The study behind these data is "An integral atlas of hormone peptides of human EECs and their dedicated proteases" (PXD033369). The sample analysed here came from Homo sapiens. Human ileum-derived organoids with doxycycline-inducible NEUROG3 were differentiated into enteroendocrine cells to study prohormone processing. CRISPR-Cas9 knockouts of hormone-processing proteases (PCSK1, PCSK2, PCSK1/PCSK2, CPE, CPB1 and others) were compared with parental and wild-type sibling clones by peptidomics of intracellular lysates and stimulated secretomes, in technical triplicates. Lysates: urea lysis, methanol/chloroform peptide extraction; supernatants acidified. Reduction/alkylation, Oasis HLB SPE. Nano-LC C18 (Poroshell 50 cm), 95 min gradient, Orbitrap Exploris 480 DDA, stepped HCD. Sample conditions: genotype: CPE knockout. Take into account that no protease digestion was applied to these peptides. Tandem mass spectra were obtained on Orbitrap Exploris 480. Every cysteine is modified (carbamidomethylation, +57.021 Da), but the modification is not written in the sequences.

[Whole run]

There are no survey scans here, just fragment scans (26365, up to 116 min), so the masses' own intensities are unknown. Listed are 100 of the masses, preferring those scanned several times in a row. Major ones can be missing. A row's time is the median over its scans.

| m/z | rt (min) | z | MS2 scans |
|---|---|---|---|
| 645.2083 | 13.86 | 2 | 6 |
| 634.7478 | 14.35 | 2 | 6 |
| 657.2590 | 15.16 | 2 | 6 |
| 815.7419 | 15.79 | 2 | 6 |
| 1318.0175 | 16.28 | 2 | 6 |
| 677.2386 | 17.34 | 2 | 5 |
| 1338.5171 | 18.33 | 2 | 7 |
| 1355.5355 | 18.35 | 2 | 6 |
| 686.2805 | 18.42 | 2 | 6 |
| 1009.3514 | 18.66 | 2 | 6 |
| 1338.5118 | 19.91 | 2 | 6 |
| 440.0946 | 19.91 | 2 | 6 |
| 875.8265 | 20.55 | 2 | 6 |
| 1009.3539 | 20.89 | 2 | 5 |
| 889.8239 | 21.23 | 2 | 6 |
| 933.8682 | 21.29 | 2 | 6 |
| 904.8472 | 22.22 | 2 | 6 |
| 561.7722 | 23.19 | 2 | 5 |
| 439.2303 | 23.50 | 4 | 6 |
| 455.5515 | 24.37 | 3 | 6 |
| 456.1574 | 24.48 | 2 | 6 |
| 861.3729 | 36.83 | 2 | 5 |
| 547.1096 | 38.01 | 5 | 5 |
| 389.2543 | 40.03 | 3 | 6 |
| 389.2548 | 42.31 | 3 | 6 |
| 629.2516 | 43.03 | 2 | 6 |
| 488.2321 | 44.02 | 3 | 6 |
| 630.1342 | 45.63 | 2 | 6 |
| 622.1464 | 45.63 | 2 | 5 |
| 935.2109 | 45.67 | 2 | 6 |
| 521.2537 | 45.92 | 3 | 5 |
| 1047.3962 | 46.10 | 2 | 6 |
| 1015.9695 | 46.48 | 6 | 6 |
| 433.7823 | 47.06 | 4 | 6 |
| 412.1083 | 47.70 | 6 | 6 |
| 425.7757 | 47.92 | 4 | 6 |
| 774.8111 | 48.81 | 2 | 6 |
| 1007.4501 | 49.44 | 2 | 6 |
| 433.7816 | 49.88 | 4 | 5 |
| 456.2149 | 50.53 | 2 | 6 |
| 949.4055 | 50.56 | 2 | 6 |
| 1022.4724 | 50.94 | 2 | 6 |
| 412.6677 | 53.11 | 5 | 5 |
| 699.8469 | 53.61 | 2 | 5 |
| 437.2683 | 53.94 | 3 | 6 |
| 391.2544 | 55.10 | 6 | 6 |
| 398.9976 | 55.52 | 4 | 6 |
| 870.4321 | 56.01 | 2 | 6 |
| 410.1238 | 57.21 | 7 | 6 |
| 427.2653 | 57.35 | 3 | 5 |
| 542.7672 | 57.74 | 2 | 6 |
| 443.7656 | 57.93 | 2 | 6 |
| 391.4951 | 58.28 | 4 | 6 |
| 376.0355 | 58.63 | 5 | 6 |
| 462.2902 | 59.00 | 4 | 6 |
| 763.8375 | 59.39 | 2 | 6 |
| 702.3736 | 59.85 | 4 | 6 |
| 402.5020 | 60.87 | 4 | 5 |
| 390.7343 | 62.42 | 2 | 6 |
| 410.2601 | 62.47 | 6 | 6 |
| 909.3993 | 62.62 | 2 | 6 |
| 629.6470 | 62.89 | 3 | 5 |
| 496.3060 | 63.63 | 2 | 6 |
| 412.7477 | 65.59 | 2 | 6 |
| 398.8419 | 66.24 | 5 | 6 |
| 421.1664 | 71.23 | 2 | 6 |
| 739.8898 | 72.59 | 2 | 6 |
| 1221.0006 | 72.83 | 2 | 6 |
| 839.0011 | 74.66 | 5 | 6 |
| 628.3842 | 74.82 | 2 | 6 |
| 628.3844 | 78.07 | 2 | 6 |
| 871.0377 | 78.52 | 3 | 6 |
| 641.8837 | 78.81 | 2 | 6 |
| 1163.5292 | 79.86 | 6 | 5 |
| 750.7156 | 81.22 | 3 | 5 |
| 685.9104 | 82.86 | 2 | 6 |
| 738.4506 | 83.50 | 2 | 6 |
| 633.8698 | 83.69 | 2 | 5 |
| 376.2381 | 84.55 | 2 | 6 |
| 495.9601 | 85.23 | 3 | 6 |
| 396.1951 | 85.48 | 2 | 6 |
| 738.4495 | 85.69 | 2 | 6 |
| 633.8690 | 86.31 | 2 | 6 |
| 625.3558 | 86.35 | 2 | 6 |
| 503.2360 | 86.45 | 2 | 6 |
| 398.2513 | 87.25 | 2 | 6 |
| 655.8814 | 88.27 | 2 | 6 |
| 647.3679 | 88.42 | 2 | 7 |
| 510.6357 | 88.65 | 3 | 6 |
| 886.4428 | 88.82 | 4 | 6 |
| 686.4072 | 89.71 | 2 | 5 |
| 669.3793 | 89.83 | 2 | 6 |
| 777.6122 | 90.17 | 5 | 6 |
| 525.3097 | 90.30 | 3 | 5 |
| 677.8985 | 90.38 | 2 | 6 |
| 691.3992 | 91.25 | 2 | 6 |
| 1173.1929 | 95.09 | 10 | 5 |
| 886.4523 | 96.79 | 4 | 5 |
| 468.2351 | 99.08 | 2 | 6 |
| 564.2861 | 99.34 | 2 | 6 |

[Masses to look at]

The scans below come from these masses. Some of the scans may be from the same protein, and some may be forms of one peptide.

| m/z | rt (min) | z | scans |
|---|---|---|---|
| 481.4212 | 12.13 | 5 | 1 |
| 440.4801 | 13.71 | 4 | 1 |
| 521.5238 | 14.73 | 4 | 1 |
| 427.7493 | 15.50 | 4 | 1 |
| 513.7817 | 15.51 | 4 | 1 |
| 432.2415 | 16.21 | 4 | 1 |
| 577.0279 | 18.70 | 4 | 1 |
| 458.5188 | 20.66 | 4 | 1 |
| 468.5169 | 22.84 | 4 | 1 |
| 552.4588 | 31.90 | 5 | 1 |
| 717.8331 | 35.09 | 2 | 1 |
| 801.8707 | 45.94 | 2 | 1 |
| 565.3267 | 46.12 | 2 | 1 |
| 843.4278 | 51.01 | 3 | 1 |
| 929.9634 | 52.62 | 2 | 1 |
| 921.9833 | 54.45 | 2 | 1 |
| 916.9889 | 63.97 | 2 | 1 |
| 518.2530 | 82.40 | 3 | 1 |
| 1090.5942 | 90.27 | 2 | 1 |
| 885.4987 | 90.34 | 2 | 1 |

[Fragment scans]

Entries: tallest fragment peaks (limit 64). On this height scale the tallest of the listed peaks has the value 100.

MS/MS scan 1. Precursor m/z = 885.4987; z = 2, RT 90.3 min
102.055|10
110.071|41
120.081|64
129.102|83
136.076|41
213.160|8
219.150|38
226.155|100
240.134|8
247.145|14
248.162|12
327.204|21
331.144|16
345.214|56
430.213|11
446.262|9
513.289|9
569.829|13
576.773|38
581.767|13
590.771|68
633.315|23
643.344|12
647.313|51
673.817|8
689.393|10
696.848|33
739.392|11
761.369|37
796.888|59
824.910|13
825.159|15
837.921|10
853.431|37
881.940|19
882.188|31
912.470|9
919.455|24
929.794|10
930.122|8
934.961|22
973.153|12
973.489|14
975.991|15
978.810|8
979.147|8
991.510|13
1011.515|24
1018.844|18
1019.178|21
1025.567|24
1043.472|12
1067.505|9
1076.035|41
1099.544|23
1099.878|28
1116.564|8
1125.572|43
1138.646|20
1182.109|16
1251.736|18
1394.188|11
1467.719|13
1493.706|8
Identified fragments: {"E immonium": 102.06, "b11 2+": 513.29, "b12 2+": 569.83, "b7": 643.34, "b11": 1025.57, "b12": 1138.65, "b13": 1251.74}
Likeliest peptide: VAKAEGSPTAILIGCLVA
Match confidence: fairly high, 90%
Protein: Epithelial discoidin domain-containing receptor 1 (DDR1, Q08345)

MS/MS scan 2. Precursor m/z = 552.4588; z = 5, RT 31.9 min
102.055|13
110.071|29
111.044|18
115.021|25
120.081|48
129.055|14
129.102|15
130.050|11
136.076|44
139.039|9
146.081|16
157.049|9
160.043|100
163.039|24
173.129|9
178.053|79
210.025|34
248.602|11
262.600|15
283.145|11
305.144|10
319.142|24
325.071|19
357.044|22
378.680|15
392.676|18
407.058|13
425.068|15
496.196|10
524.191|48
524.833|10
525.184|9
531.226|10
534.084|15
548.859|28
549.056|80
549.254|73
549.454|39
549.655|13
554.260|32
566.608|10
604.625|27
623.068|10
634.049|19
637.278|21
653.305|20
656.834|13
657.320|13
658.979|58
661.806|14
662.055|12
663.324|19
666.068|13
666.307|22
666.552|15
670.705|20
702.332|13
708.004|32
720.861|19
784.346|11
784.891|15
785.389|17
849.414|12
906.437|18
Identified fragments: {"E immonium": 102.06, "H immonium": 110.07, "F immonium": 120.08, "y1-NH3": 130.05, "Y immonium": 136.08, "b4 2+": 262.60, "b5 2+": 319.14, "b6 2+": 392.68, "a4": 496.20, "b4": 524.19, "b8 2+": 531.23, "parent-H2O 5+": 548.86, "parent-NH3 5+": 549.06, "parent-NH3 5+ 13C": 549.25, "parent-NH3 5+ 13C2": 549.45, "parent-NH3 5+ 13C3": 549.66, "y14 3+": 566.61, "y15 3+": 604.63, "b5": 637.28, "y11 2+": 656.83, "y16 3+": 658.98, "y5": 663.32, "y17 3+": 708.00, "y12 2+": 720.86, "b6": 784.35, "y13 2+": 784.89, "y13 2+ 13C": 785.39, "y14 2+": 849.41, "y15 2+": 906.44}
Likeliest peptide: PECHLFYNEQQEARGVHTQRMQ
Match confidence: fairly high, 90%
Protein: Insulin-like growth factor-binding protein 2 (IGFBP2, P18065)

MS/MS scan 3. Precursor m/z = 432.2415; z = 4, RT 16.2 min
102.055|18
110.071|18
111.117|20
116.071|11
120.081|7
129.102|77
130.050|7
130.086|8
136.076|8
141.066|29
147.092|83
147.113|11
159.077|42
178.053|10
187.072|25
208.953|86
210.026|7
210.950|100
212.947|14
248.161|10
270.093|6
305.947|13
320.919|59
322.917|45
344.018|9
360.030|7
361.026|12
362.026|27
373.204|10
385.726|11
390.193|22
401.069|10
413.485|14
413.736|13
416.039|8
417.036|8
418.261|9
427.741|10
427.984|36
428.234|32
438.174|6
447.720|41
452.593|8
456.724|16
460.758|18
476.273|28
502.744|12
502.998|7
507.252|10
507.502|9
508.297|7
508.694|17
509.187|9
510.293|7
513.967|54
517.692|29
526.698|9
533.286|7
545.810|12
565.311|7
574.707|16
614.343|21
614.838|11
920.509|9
Identified fragments: {"E immonium": 102.06, "H immonium": 110.07, "y2-NH3 2+": 116.07, "y1-H2O": 129.10, "y1-NH3": 130.09, "y1": 147.11, "a2": 159.08, "b2": 187.07, "y2": 248.16, "y15 4+": 385.73, "parent-H2O 4+": 427.74, "parent-NH3 4+": 427.98, "parent-NH3 4+ 13C": 428.23, "y13 3+": 452.59, "y9 2+": 460.76, "y14 3+": 476.27, "y10 2+": 510.29, "y15 3+": 513.97, "y11 2+": 545.81, "y12 2+": 614.34, "y9": 920.51}
Likeliest peptide: GELAKHAVSEGTKAVTK
Match confidence: high, 99%
Protein: Histone H2B type 1-C/E/F/G/I (H2BC4, P62807) (or a close relative)

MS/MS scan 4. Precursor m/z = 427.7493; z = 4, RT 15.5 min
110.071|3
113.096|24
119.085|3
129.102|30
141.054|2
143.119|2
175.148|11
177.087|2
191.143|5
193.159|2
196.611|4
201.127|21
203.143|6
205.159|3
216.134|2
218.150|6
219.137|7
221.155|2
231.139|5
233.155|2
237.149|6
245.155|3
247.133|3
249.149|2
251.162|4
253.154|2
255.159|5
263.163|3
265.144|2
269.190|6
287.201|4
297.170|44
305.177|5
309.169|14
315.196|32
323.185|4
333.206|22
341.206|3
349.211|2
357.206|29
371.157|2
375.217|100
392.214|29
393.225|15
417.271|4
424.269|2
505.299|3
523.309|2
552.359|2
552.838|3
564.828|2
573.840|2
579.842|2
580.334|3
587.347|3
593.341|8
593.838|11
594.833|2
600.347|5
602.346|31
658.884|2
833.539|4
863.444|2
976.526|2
Identified fragments: {"H immonium": 110.07, "y4 2+": 196.61, "y2-NH3": 201.13, "y2": 218.15, "y5 2+": 253.15, "y3": 305.18, "y7-H2O 2+": 323.19, "b9 3+": 349.21, "PDTG internal": 371.16, "y4": 392.21, "b7 2+": 417.27, "y5": 505.30, "b9 2+": 523.31, "b10-H2O 2+": 564.83, "b10 2+": 573.84, "b11-H2O 2+": 593.34, "b11-NH3 2+": 593.84, "b11 2+": 602.35, "b12 2+": 658.88, "b7": 833.54}
Likeliest peptide: KVLKQVHPDTGISSKA
Match confidence: fairly high, 90%
Protein: Histone H2B type 1-C/E/F/G/I (H2BC4, P62807) (or a close relative)

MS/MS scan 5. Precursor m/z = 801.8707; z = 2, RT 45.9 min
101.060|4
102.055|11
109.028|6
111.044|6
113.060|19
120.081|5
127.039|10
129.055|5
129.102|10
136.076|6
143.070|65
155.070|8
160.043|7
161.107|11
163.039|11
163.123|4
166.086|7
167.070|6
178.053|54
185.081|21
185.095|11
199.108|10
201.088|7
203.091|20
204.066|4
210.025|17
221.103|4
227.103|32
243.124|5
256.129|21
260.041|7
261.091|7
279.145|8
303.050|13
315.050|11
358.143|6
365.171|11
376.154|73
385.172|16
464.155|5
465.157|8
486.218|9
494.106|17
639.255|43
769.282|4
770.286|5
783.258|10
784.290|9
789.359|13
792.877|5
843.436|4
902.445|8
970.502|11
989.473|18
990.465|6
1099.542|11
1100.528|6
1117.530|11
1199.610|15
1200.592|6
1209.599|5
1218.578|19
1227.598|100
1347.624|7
Identified fragments: {"E immonium": 102.06, "b2": 185.10, "b3": 256.13, "y2-H2O": 261.09, "y3-H2O": 358.14, "y3": 376.15, "b4": 385.17, "b5": 486.22, "y6": 789.36, "parent-H2O 2+": 792.88, "y7": 902.45, "b9": 970.50, "y8": 989.47, "b10": 1099.54, "y9": 1117.53, "a11": 1199.61, "b11-H2O": 1209.60, "y10": 1218.58, "b11": 1227.60, "y11": 1347.62}
Likeliest peptide: [+42.0106]-AAAETQSLREQPEM
Match confidence: fairly high, 90%
Protein: Serine/threonine-protein kinase PRP4 homolog (PRP4K, Q13523)

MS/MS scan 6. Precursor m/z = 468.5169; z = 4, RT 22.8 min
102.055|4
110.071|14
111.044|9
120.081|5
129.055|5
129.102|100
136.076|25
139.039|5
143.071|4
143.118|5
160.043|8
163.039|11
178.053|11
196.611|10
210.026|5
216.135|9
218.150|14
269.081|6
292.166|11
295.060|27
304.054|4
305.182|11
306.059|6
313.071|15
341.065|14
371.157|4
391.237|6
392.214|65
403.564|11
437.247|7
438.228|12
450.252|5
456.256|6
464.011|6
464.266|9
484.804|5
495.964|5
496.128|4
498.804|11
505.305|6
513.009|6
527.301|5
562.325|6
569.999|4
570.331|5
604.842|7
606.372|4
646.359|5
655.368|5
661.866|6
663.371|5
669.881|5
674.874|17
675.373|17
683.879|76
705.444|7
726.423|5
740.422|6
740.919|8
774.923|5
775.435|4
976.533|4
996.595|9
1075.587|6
Relative to scan 4, this peptide measures about 163.07 Da heavier. The peaks in common include scan 4's y2, y3, y4, y4 2+ and y5. Shifted by that mass, divided by the ion's charge: that scan's b7 to 996.60 (b8 here), b7 2+ to 498.80 (b8 2+ here), b9 2+ to 604.84 (b10 2+ here), b9 3+ to 403.56 (b10 3+ here), b10 2+ to 655.37 (b11 2+ here).
Identified fragments: {"H immonium": 110.07, "Y immonium": 136.08, "y4 2+": 196.61, "SK internal": 216.14, "y2": 218.15, "b2": 292.17, "y3": 305.18, "PDTG internal": 371.16, "b3": 391.24, "y4": 392.21, "b10 3+": 403.56, "b11 3+": 437.25, "y9 2+": 438.23, "b12 3+": 456.26, "parent-H2O 4+": 464.01, "parent-NH3 4+": 464.27, "b8 2+": 498.80, "y5": 505.31, "y15 3+": 527.30, "y6": 562.33, "y16 3+": 570.00, "y16 3+ 13C": 570.33, "b10 2+": 604.84, "b11-H2O 2+": 646.36, "b11 2+": 655.37, "y7": 663.37, "b12-H2O 2+": 674.87, "b12-NH3 2+": 675.37, "b12 2+": 683.88, "b13 2+": 740.42, "y14 2+": 740.92, "b14-H2O 2+": 774.92, "b14-NH3 2+": 775.44, "b8": 996.60}
Likeliest peptide: YKVLKQVHPDTGISSKA
Match confidence: high, 99%
Protein: Histone H2B type 1-C/E/F/G/I (H2BC4, P62807) (or a close relative)

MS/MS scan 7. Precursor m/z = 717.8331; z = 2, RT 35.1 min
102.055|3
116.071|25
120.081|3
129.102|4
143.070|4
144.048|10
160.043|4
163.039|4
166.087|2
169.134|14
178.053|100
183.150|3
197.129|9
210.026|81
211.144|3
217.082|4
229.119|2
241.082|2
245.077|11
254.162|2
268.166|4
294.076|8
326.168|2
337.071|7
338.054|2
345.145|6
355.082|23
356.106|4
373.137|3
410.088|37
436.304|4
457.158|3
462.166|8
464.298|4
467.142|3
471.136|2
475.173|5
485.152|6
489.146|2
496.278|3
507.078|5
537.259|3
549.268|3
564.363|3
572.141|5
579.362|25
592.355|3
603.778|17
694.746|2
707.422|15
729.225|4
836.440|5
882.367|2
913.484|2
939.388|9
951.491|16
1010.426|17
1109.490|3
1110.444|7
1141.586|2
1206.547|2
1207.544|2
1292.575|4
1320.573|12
Identified fragments: {"E immonium": 102.06, "b2": 229.12, "y2": 294.08, "b3": 326.17, "y4": 462.17, "b5": 496.28, "y11 2+": 603.78, "y7": 882.37, "y8": 939.39, "y9": 1010.43, "y10": 1109.49, "b11": 1141.59, "y11": 1206.55, "y11 13C": 1207.54}
Likeliest peptide: LDPVAGYKEPACD
Match confidence: fairly high, 90%
Protein: Alpha-2-HS-glycoprotein (AHSG, P12763, Bos taurus), a common contaminant

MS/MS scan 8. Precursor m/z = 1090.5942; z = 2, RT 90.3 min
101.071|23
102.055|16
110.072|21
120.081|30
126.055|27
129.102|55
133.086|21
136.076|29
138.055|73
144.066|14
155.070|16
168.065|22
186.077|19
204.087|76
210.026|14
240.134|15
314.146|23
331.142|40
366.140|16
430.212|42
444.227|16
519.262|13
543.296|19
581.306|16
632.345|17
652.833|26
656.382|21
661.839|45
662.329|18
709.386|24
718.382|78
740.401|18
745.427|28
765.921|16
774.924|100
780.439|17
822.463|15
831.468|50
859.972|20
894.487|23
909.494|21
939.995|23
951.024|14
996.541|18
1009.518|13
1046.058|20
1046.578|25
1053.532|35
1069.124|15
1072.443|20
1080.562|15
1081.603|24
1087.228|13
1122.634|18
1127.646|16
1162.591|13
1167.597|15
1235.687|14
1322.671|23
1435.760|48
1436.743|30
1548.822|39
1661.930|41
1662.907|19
Compared with scan 1, the neutral mass is about 410.19 Da heavier. Shifted by that mass, divided by the ion's charge: scan 1's b7 to 1053.53 (b11 here), b11 to 1435.76 (b15 here), b11 2+ to 718.38 (b15 2+ here), b12 to 1548.82 (b16 here), b12 2+ to 774.92 (b16 2+ here).
Identified fragments: {"Q immonium": 101.07, "E immonium": 102.06, "b3": 314.15, "IGC internal": 331.14, "GCLV internal": 430.21, "y4-H2O": 444.23, "y5": 519.26, "b6": 581.31, "y6": 632.35, "b14-H2O 2+": 652.83, "b14 2+": 661.84, "b15 2+": 718.38, "y7": 745.43, "b16-H2O 2+": 765.92, "b16 2+": 774.92, "b8": 780.44, "b17-H2O 2+": 822.46, "b17 2+": 831.47, "b18 2+": 859.97, "b9": 909.49, "b19 2+": 940.00, "b20 2+": 996.54, "b21 2+": 1046.06, "b11": 1053.53, "parent-H2O 2+": 1081.60, "y11": 1127.65, "b14": 1322.67, "b15": 1435.76, "b16": 1548.82, "b17": 1661.93}
Likeliest peptide: GQQPVAKAEGSPTAILIGCLVA
Match confidence: high, 99%
Protein: Epithelial discoidin domain-containing receptor 1 (DDR1, Q08345)

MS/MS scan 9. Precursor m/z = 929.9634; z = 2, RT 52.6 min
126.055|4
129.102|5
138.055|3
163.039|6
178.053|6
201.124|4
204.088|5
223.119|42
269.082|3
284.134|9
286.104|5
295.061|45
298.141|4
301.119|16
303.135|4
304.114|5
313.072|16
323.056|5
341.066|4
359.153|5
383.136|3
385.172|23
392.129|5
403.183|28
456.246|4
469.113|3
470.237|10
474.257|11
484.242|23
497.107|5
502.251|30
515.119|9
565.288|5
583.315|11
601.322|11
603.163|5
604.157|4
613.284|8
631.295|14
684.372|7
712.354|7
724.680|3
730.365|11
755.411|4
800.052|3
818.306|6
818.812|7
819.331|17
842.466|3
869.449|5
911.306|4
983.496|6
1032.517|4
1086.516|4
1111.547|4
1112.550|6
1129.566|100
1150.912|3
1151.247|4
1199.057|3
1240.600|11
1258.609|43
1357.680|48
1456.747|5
Identified fragments: {"TV internal": 201.12, "y2": 284.13, "SDT-H2O internal": 286.10, "SDT internal": 304.11, "b4-H2O": 385.17, "b4": 403.18, "y4": 470.24, "a5": 474.26, "b5-H2O": 484.24, "b5": 502.25, "y10 2+": 565.29, "b6": 601.32, "y6": 684.37, "b7-H2O": 712.35, "b7": 730.37, "y7": 755.41, "y8": 869.45, "y9": 1032.52, "b10-H2O": 1086.52, "y10-H2O": 1111.55, "y10-NH3": 1112.55, "y10": 1129.57, "y11-H2O": 1240.60, "y11": 1258.61, "y12": 1357.68, "y13": 1456.75}
Likeliest peptide: VSDTVVEPYNATLSVHQ
Match confidence: high, 99%
Protein: Tubulin beta-4B chain (TUBB4B, P68371) (or a close relative)

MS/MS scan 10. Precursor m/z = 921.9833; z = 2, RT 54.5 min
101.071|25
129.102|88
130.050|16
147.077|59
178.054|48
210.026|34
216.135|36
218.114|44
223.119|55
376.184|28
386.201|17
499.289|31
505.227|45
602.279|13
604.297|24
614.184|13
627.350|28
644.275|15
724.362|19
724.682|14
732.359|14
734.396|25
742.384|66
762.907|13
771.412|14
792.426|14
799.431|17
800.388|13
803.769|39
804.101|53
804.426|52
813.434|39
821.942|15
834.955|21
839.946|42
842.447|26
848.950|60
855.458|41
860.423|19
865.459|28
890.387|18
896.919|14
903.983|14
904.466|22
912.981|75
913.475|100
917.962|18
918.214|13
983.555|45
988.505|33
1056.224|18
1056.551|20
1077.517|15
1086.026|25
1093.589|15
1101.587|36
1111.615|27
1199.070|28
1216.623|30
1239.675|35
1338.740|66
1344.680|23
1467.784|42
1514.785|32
Identified fragments: {"Q immonium": 101.07, "y1-NH3": 130.05, "y1": 147.08, "SK internal": 216.14, "y2": 218.11, "y4": 376.18, "b4": 386.20, "b5": 499.29, "y5": 505.23, "y6": 604.30, "b6": 627.35, "b7-H2O": 724.36, "y7": 732.36, "b13 2+": 734.40, "b7": 742.38, "b14 2+": 762.91, "b15-H2O 2+": 804.43, "b15 2+": 813.43, "y15 2+": 821.94, "b16-H2O 2+": 839.95, "b16 2+": 848.95, "b8": 855.46, "y8": 860.42, "y16 2+": 865.46, "parent-H2O 2+": 912.98, "parent-NH3 2+": 913.48, "b9": 983.56, "y9": 988.51, "y10": 1101.59, "b10": 1111.62, "y11": 1216.62, "b11": 1239.68, "b12": 1338.74, "y12": 1344.68, "b13": 1467.78, "y14": 1514.79}
Likeliest peptide: [+42.0106]-ASKGLQDLKQQVEGTAQ
Match confidence: high, 99%
Protein: Adipogenesis regulatory factor (ADIRF, Q15847)

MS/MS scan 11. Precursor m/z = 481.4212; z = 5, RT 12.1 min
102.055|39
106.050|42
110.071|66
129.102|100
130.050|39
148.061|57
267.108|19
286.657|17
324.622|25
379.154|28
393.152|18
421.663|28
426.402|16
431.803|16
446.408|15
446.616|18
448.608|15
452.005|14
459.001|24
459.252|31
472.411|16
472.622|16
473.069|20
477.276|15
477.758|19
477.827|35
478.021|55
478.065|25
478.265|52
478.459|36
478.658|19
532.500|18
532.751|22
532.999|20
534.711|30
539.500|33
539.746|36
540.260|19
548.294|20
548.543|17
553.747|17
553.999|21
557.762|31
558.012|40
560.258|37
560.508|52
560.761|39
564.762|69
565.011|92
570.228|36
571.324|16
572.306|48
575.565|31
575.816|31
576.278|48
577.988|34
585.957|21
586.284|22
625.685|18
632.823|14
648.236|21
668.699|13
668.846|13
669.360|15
Identified fragments: {"E immonium": 102.06, "H immonium": 110.07, "y1-H2O": 130.05, "y1": 148.06, "b2": 267.11, "b5 2+": 324.62, "b6 2+": 393.15, "b7 2+": 421.66, "parent-NH3 5+": 478.02, "b9 2+": 534.71, "b10 2+": 570.23, "y9 2+": 576.28, "y15 3+": 585.96, "y10 2+": 632.82, "b5": 648.24}
Likeliest peptide: HEEHDHGPEALHRQHRGMTE
Match confidence: fairly high, 90%
Protein: Zinc transporter ZIP10 (SLC39A10, Q9ULF5)

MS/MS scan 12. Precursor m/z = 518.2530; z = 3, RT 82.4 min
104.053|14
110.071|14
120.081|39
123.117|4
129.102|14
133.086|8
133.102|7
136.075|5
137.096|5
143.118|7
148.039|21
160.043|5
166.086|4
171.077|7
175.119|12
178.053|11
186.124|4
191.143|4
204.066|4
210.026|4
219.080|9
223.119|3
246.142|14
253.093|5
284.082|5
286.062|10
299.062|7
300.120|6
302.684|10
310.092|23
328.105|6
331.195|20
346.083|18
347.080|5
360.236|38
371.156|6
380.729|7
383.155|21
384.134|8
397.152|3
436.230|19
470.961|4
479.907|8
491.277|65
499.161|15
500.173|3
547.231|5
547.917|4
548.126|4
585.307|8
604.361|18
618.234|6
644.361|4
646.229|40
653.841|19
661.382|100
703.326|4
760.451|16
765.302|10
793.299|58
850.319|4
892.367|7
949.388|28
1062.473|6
Identified fragments: {"M immonium": 104.05, "H immonium": 110.07, "F immonium": 120.08, "y1": 175.12, "GK internal": 186.12, "a2": 219.08, "y4 2+": 246.14, "HD internal": 253.09, "y5 2+": 302.68, "y6 2+": 331.20, "y3": 360.24, "y7 2+": 380.73, "b3": 384.13, "b6 2+": 397.15, "y11 3+": 436.23, "y12 3+": 479.91, "y4": 491.28, "b4": 499.16, "HDFF internal": 547.23, "y10 2+": 585.31, "y5": 604.36, "a5": 618.23, "y6-NH3": 644.36, "b5": 646.23, "y11 2+": 653.84, "y6": 661.38, "y7": 760.45, "a6": 765.30, "b6": 793.30, "b7": 892.37, "b8": 949.39, "b9": 1062.47}
Likeliest peptide: DMHDFFVGLMGKR
Match confidence: high, 99%
Protein: Tachykinin-3 (TAC3, Q9UHF0)

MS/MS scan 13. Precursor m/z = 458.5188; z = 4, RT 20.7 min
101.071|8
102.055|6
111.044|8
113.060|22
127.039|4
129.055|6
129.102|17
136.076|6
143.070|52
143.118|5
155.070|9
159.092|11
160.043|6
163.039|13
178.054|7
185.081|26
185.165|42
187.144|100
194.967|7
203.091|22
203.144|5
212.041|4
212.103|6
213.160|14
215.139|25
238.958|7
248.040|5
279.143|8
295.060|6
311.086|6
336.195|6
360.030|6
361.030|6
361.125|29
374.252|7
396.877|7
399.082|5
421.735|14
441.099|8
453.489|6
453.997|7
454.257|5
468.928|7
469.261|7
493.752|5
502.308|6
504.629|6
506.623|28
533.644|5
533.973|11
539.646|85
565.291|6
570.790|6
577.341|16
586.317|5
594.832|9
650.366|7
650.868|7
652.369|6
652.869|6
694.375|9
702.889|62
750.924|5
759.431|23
Identified fragments: {"Q immonium": 101.07, "E immonium": 102.06, "LV-CO internal": 185.17, "a2": 187.14, "LV internal": 213.16, "b2": 215.14, "y12 3+": 468.93, "y12 3+ 13C": 469.26, "y13 3+": 506.62, "y14 3+": 539.65, "y15 3+": 577.34, "y11 2+": 652.37, "y11 2+ 13C": 652.87, "y12-NH3 2+": 694.38, "y12 2+": 702.89, "y13-NH3 2+": 750.92, "y13 2+": 759.43}
Likeliest peptide: TLVITDKEKAEKLKQS
Match confidence: fairly high, 90%
Protein: Large ribosomal subunit protein eL38 (RPL38, P63173)

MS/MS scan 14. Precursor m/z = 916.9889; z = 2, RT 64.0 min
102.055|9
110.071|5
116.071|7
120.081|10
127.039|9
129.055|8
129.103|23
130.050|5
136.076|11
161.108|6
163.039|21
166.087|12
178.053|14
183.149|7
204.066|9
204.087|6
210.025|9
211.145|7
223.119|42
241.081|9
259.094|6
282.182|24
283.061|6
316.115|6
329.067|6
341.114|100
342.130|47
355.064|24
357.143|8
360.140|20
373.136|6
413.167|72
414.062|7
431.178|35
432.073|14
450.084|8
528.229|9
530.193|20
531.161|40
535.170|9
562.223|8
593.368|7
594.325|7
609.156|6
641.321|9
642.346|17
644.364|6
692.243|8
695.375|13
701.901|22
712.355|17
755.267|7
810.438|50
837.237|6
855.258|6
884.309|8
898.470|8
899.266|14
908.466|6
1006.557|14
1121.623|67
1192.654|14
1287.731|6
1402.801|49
Identified fragments: {"a1": 102.06, "y1": 116.07, "b1": 130.05, "PL-CO internal": 183.15, "PL internal": 211.15, "b2-H2O": 241.08, "b2": 259.09, "APL internal": 282.18, "b3-H2O": 342.13, "b3": 360.14, "b4-H2O": 413.17, "b4": 431.18, "b5": 528.23, "PLAPTI internal": 593.37, "PAPAEK internal": 594.33, "b6": 641.32, "y6": 642.35, "y13-H2O 2+": 644.36, "y7-H2O": 695.38, "y14 2+": 701.90, "b7": 712.36, "y8": 810.44, "parent-NH3 2+": 908.47, "y10-H2O": 1006.56, "y11": 1121.62, "y12": 1192.65, "y13-H2O": 1287.73, "y14": 1402.80}
Likeliest peptide: [+42.0106]-SETAPLAPTIPAPAEKTP
Match confidence: high, 99%
Protein: Histone H1.3 (H1-3, P16402)

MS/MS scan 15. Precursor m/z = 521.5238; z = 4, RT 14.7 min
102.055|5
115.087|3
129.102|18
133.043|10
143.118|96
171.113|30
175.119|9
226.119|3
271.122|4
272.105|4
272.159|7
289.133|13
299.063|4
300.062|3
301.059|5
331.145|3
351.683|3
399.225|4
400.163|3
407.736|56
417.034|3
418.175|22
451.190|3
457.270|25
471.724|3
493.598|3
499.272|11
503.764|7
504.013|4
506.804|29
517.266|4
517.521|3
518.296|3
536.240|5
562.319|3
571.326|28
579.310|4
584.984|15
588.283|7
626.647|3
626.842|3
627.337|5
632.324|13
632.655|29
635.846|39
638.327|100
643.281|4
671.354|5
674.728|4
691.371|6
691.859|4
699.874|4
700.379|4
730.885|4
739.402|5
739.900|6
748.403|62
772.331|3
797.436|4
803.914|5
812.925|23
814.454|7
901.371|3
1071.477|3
Identified fragments: {"E immonium": 102.06, "C(cam) immonium": 133.04, "a2": 143.12, "b2": 171.11, "y1": 175.12, "PQ internal": 226.12, "y8 3+": 272.16, "CK internal": 289.13, "b3": 331.15, "y8-NH3 2+": 399.23, "CKE-H2O internal": 400.16, "y8 2+": 407.74, "CKE internal": 418.18, "y9 2+": 457.27, "b8 2+": 471.72, "y14 3+": 499.27, "y18 4+": 503.76, "y18 4+ 13C": 504.01, "y10 2+": 506.80, "parent-NH3 4+": 517.27, "parent-NH3 4+ 13C": 517.52, "b9 2+": 536.24, "y11-H2O 2+": 562.32, "y11 2+": 571.33, "y16 3+": 584.98, "b5": 588.28, "y12-H2O 2+": 626.84, "y12-NH3 2+": 627.34, "y12 2+": 635.85, "y17 3+": 638.33, "y18 3+": 671.35, "y13 2+": 699.87, "y7-NH3": 700.38, "y14-H2O 2+": 739.40, "y14-H2O 2+ 13C": 739.90, "y14 2+": 748.40, "y8-NH3": 797.44, "y15-H2O 2+": 803.91, "y15 2+": 812.93, "b9": 1071.48}
Likeliest peptide: AVCKEPQEEVVPGGGRSKR
Match confidence: high, 99%
Protein: Tachykinin-3 (TAC3, Q9UHF0)

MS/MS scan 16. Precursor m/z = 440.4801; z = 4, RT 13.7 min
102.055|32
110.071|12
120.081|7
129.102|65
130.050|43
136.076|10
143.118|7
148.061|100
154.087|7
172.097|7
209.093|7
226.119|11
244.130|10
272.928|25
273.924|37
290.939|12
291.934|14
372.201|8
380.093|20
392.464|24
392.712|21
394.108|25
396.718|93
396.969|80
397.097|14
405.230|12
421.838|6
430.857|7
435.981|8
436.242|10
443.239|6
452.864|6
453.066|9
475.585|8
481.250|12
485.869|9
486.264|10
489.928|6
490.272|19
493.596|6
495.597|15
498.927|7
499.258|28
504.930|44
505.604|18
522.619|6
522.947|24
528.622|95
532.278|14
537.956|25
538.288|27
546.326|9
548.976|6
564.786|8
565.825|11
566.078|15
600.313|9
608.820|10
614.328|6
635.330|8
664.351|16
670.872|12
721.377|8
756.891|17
Identified fragments: {"E immonium": 102.06, "y1-H2O": 130.05, "y1": 148.06, "b2-H2O": 226.12, "b2": 244.13, "b6 2+": 372.20, "parent-H2O 4+": 435.98, "b11 3+": 443.24, "b12 3+": 481.25, "b4": 486.26, "b13 3+": 504.93, "b14 3+": 537.96, "b14 3+ 13C": 538.29, "b9 2+": 564.79, "b10 2+": 600.31, "b11 2+": 664.35, "b12 2+": 721.38, "b13 2+": 756.89}
Likeliest peptide: DKLEKERNDAKNAVE
Match confidence: high, 98%
Protein: Heat shock 70 kDa protein 4L (HSPA4L, O95757) (or a close relative)

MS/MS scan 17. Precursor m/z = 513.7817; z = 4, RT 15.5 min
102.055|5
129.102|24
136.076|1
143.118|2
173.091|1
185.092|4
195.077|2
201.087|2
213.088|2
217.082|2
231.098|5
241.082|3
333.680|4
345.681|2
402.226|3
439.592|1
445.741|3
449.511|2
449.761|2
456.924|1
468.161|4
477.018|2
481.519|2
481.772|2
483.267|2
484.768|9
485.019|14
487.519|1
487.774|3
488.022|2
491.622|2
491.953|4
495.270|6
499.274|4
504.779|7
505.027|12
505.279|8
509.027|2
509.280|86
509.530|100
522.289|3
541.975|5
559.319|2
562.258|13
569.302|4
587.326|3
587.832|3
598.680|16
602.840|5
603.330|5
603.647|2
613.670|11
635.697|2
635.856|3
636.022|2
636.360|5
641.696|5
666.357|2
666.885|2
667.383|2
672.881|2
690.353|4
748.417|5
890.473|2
Identified fragments: {"a1": 102.06, "Y immonium": 136.08, "y2-H2O": 217.08, "a2": 231.10, "b2-H2O": 241.08, "y6 2+": 345.68, "y7 2+": 402.23, "y8 2+": 445.74, "y9 2+": 495.27, "y13 3+": 499.27, "parent-H2O 4+": 509.28, "parent-NH3 4+": 509.53, "y14 3+": 541.98, "y10 2+": 559.32, "y5": 562.26, "y16 3+": 598.68, "y11 2+": 602.84, "y17 3+": 641.70, "y12 2+": 666.89, "y12 2+ 13C": 667.38, "b12-H2O 2+": 672.88, "y6": 690.35, "y13 2+": 748.42, "y8": 890.47}
Likeliest peptide: EEGLKYKSKVSLKGNRES
Match confidence: high, 99%
Protein: Bcl-2-associated transcription factor 1 (BCLAF1, Q9NYF8)

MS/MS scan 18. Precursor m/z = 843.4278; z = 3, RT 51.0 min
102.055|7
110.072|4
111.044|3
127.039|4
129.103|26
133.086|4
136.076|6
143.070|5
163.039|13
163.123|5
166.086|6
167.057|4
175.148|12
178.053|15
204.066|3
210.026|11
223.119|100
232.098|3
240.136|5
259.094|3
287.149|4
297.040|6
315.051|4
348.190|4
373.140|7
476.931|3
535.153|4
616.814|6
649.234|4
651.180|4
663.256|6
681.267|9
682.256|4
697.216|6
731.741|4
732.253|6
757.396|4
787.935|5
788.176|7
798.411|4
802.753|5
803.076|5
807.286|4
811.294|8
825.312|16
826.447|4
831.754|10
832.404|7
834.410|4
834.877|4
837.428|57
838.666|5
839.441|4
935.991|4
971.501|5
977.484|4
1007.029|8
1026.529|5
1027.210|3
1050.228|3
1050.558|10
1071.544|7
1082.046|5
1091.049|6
Identified fragments: {"a1": 102.06, "y3-NH3 2+": 166.09, "b2": 259.09, "y3": 348.19, "y20 3+": 757.40, "b14 2+": 798.41, "parent-H2O 3+": 837.43, "y16 2+": 935.99, "y17 2+": 971.50, "y18 2+": 1007.03, "b18 2+": 1026.53, "y19 2+": 1071.54, "b19-H2O 2+": 1082.05, "b19 2+": 1091.05}
Likeliest peptide: EEKEAATLEVERPLPMEVEKNS
Match confidence: fairly high, 90%
Protein: Hepatoma-derived growth factor (HDGF, P51858)

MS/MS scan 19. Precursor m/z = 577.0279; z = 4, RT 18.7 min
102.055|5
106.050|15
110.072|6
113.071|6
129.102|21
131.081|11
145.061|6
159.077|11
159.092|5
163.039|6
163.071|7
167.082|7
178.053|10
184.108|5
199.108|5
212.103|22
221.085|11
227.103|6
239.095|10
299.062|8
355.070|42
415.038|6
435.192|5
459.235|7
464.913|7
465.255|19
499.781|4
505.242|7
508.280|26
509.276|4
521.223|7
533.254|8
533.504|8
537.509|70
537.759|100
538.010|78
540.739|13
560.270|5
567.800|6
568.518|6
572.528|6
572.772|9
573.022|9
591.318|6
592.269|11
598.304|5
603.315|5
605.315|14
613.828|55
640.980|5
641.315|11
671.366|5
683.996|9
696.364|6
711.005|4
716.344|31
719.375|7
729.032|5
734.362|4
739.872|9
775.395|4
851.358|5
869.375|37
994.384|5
Identified fragments: {"E immonium": 102.06, "a2": 131.08, "b2": 159.08, "W immonium": 159.09, "y5": 505.24, "y21 4+": 537.51, "y21 4+ 13C": 537.76, "y21 4+ 13C2": 538.01, "y12 2+": 567.80, "parent-H2O 4+": 572.53, "parent-NH3 4+": 572.77, "parent-NH3 4+ 13C": 573.02, "y6": 592.27, "y13 2+": 603.32, "y19 3+": 640.98, "y20 3+": 684.00, "y14 2+": 696.36, "y21 3+": 716.34, "y15 2+": 739.87, "y16 2+": 775.40}
Likeliest peptide: GTPEENQASWAKSAGAKSSGGRE
Match confidence: fairly high, 90%
Protein: Jupiter microtubule associated homolog 1 (JPT1, Q9UK76)

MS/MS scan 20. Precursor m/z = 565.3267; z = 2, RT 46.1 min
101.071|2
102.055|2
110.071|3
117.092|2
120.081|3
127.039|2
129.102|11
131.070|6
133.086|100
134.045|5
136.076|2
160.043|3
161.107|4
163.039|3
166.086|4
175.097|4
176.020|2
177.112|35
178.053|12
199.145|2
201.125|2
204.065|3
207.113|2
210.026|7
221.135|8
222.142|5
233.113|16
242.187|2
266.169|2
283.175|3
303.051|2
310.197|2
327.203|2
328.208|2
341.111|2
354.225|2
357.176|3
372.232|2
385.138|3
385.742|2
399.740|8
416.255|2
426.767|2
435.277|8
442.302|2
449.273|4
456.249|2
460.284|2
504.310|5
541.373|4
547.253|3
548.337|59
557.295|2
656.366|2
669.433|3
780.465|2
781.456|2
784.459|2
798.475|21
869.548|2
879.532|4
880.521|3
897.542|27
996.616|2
Identified fragments: {"Q immonium": 101.07, "E immonium": 102.06, "y1": 134.05, "y2": 233.11, "b2": 242.19, "VVQ internal": 327.20, "VQE internal": 357.18, "b7 2+": 399.74, "b4": 442.30, "b8 2+": 449.27, "VVQE internal": 456.25, "b5": 541.37, "b6": 669.43, "b7-H2O": 780.47, "b7-NH3": 781.46, "b7": 798.48, "a8": 869.55, "b8-H2O": 879.53, "b8-NH3": 880.52, "b8": 897.54, "b9": 996.62}
Likeliest peptide: IKTVVQEVVD
Match confidence: high, 99%
Protein: Keratin, type I cytoskeletal 20 (KRT20, P35900) (or a close relative)

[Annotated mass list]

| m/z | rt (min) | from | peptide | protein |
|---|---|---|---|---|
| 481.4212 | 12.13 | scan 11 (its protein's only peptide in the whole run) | HEEHDHGPEALHRQHRGMTE | SLC39A10 (rests on one peptide) |
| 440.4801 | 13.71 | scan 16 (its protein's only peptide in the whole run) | DKLEKERNDAKNAVE | HSPA4L (or a close relative) (rests on one peptide) |
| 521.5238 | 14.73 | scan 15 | AVCKEPQEEVVPGGGRSKR | TAC3 |
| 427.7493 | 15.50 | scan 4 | KVLKQVHPDTGISSKA | H2BC4 (or a close relative) |
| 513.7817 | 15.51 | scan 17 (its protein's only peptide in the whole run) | EEGLKYKSKVSLKGNRES | BCLAF1 (rests on one peptide) |
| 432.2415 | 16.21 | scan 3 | GELAKHAVSEGTKAVTK | H2BC4 (or a close relative) |
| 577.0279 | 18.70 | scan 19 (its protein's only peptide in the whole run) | GTPEENQASWAKSAGAKSSGGRE | JPT1 (rests on one peptide) |
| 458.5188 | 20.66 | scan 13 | TLVITDKEKAEKLKQS | RPL38 |
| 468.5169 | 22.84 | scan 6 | YKVLKQVHPDTGISSKA | H2BC4 (or a close relative) |
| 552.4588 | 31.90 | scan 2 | PECHLFYNEQQEARGVHTQRMQ | IGFBP2 |
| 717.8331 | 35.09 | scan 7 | LDPVAGYKEPACD | AHSG of Bos taurus, a contaminant |
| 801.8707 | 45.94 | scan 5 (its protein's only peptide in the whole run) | [+42.0106]-AAAETQSLREQPEM | PRP4K (rests on one peptide) |
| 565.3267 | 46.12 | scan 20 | IKTVVQEVVD | KRT20 (or a close relative) |
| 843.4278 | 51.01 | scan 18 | EEKEAATLEVERPLPMEVEKNS | HDGF |
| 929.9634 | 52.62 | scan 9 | VSDTVVEPYNATLSVHQ | TUBB4B (or a close relative) |
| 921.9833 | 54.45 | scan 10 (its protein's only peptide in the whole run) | [+42.0106]-ASKGLQDLKQQVEGTAQ | ADIRF (rests on one peptide) |
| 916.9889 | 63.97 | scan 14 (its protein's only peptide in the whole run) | [+42.0106]-SETAPLAPTIPAPAEKTP | H1-3 (rests on one peptide) |
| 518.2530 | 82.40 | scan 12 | DMHDFFVGLMGKR | TAC3 |
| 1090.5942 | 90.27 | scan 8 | GQQPVAKAEGSPTAILIGCLVA | DDR1 |
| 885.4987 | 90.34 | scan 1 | VAKAEGSPTAILIGCLVA | DDR1 |

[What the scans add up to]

- Scans 1 and 8: 2 peptides of Epithelial discoidin domain-containing receptor 1 (DDR1, Q08345). These scans cover residues 404-425 of its 913 residues.
- Scans 3, 4 and 6: 3 peptides of Histone H2B type 1-C/E/F/G/I (H2BC4, P62807). These scans cover residues 43-59 and 105-121 of its 126 residues. Each could also come from a close relative.
- Scans 12 and 15: 2 peptides of Tachykinin-3 (TAC3, Q9UHF0). These scans cover residues 21-39 and 81-93 of its 121 residues.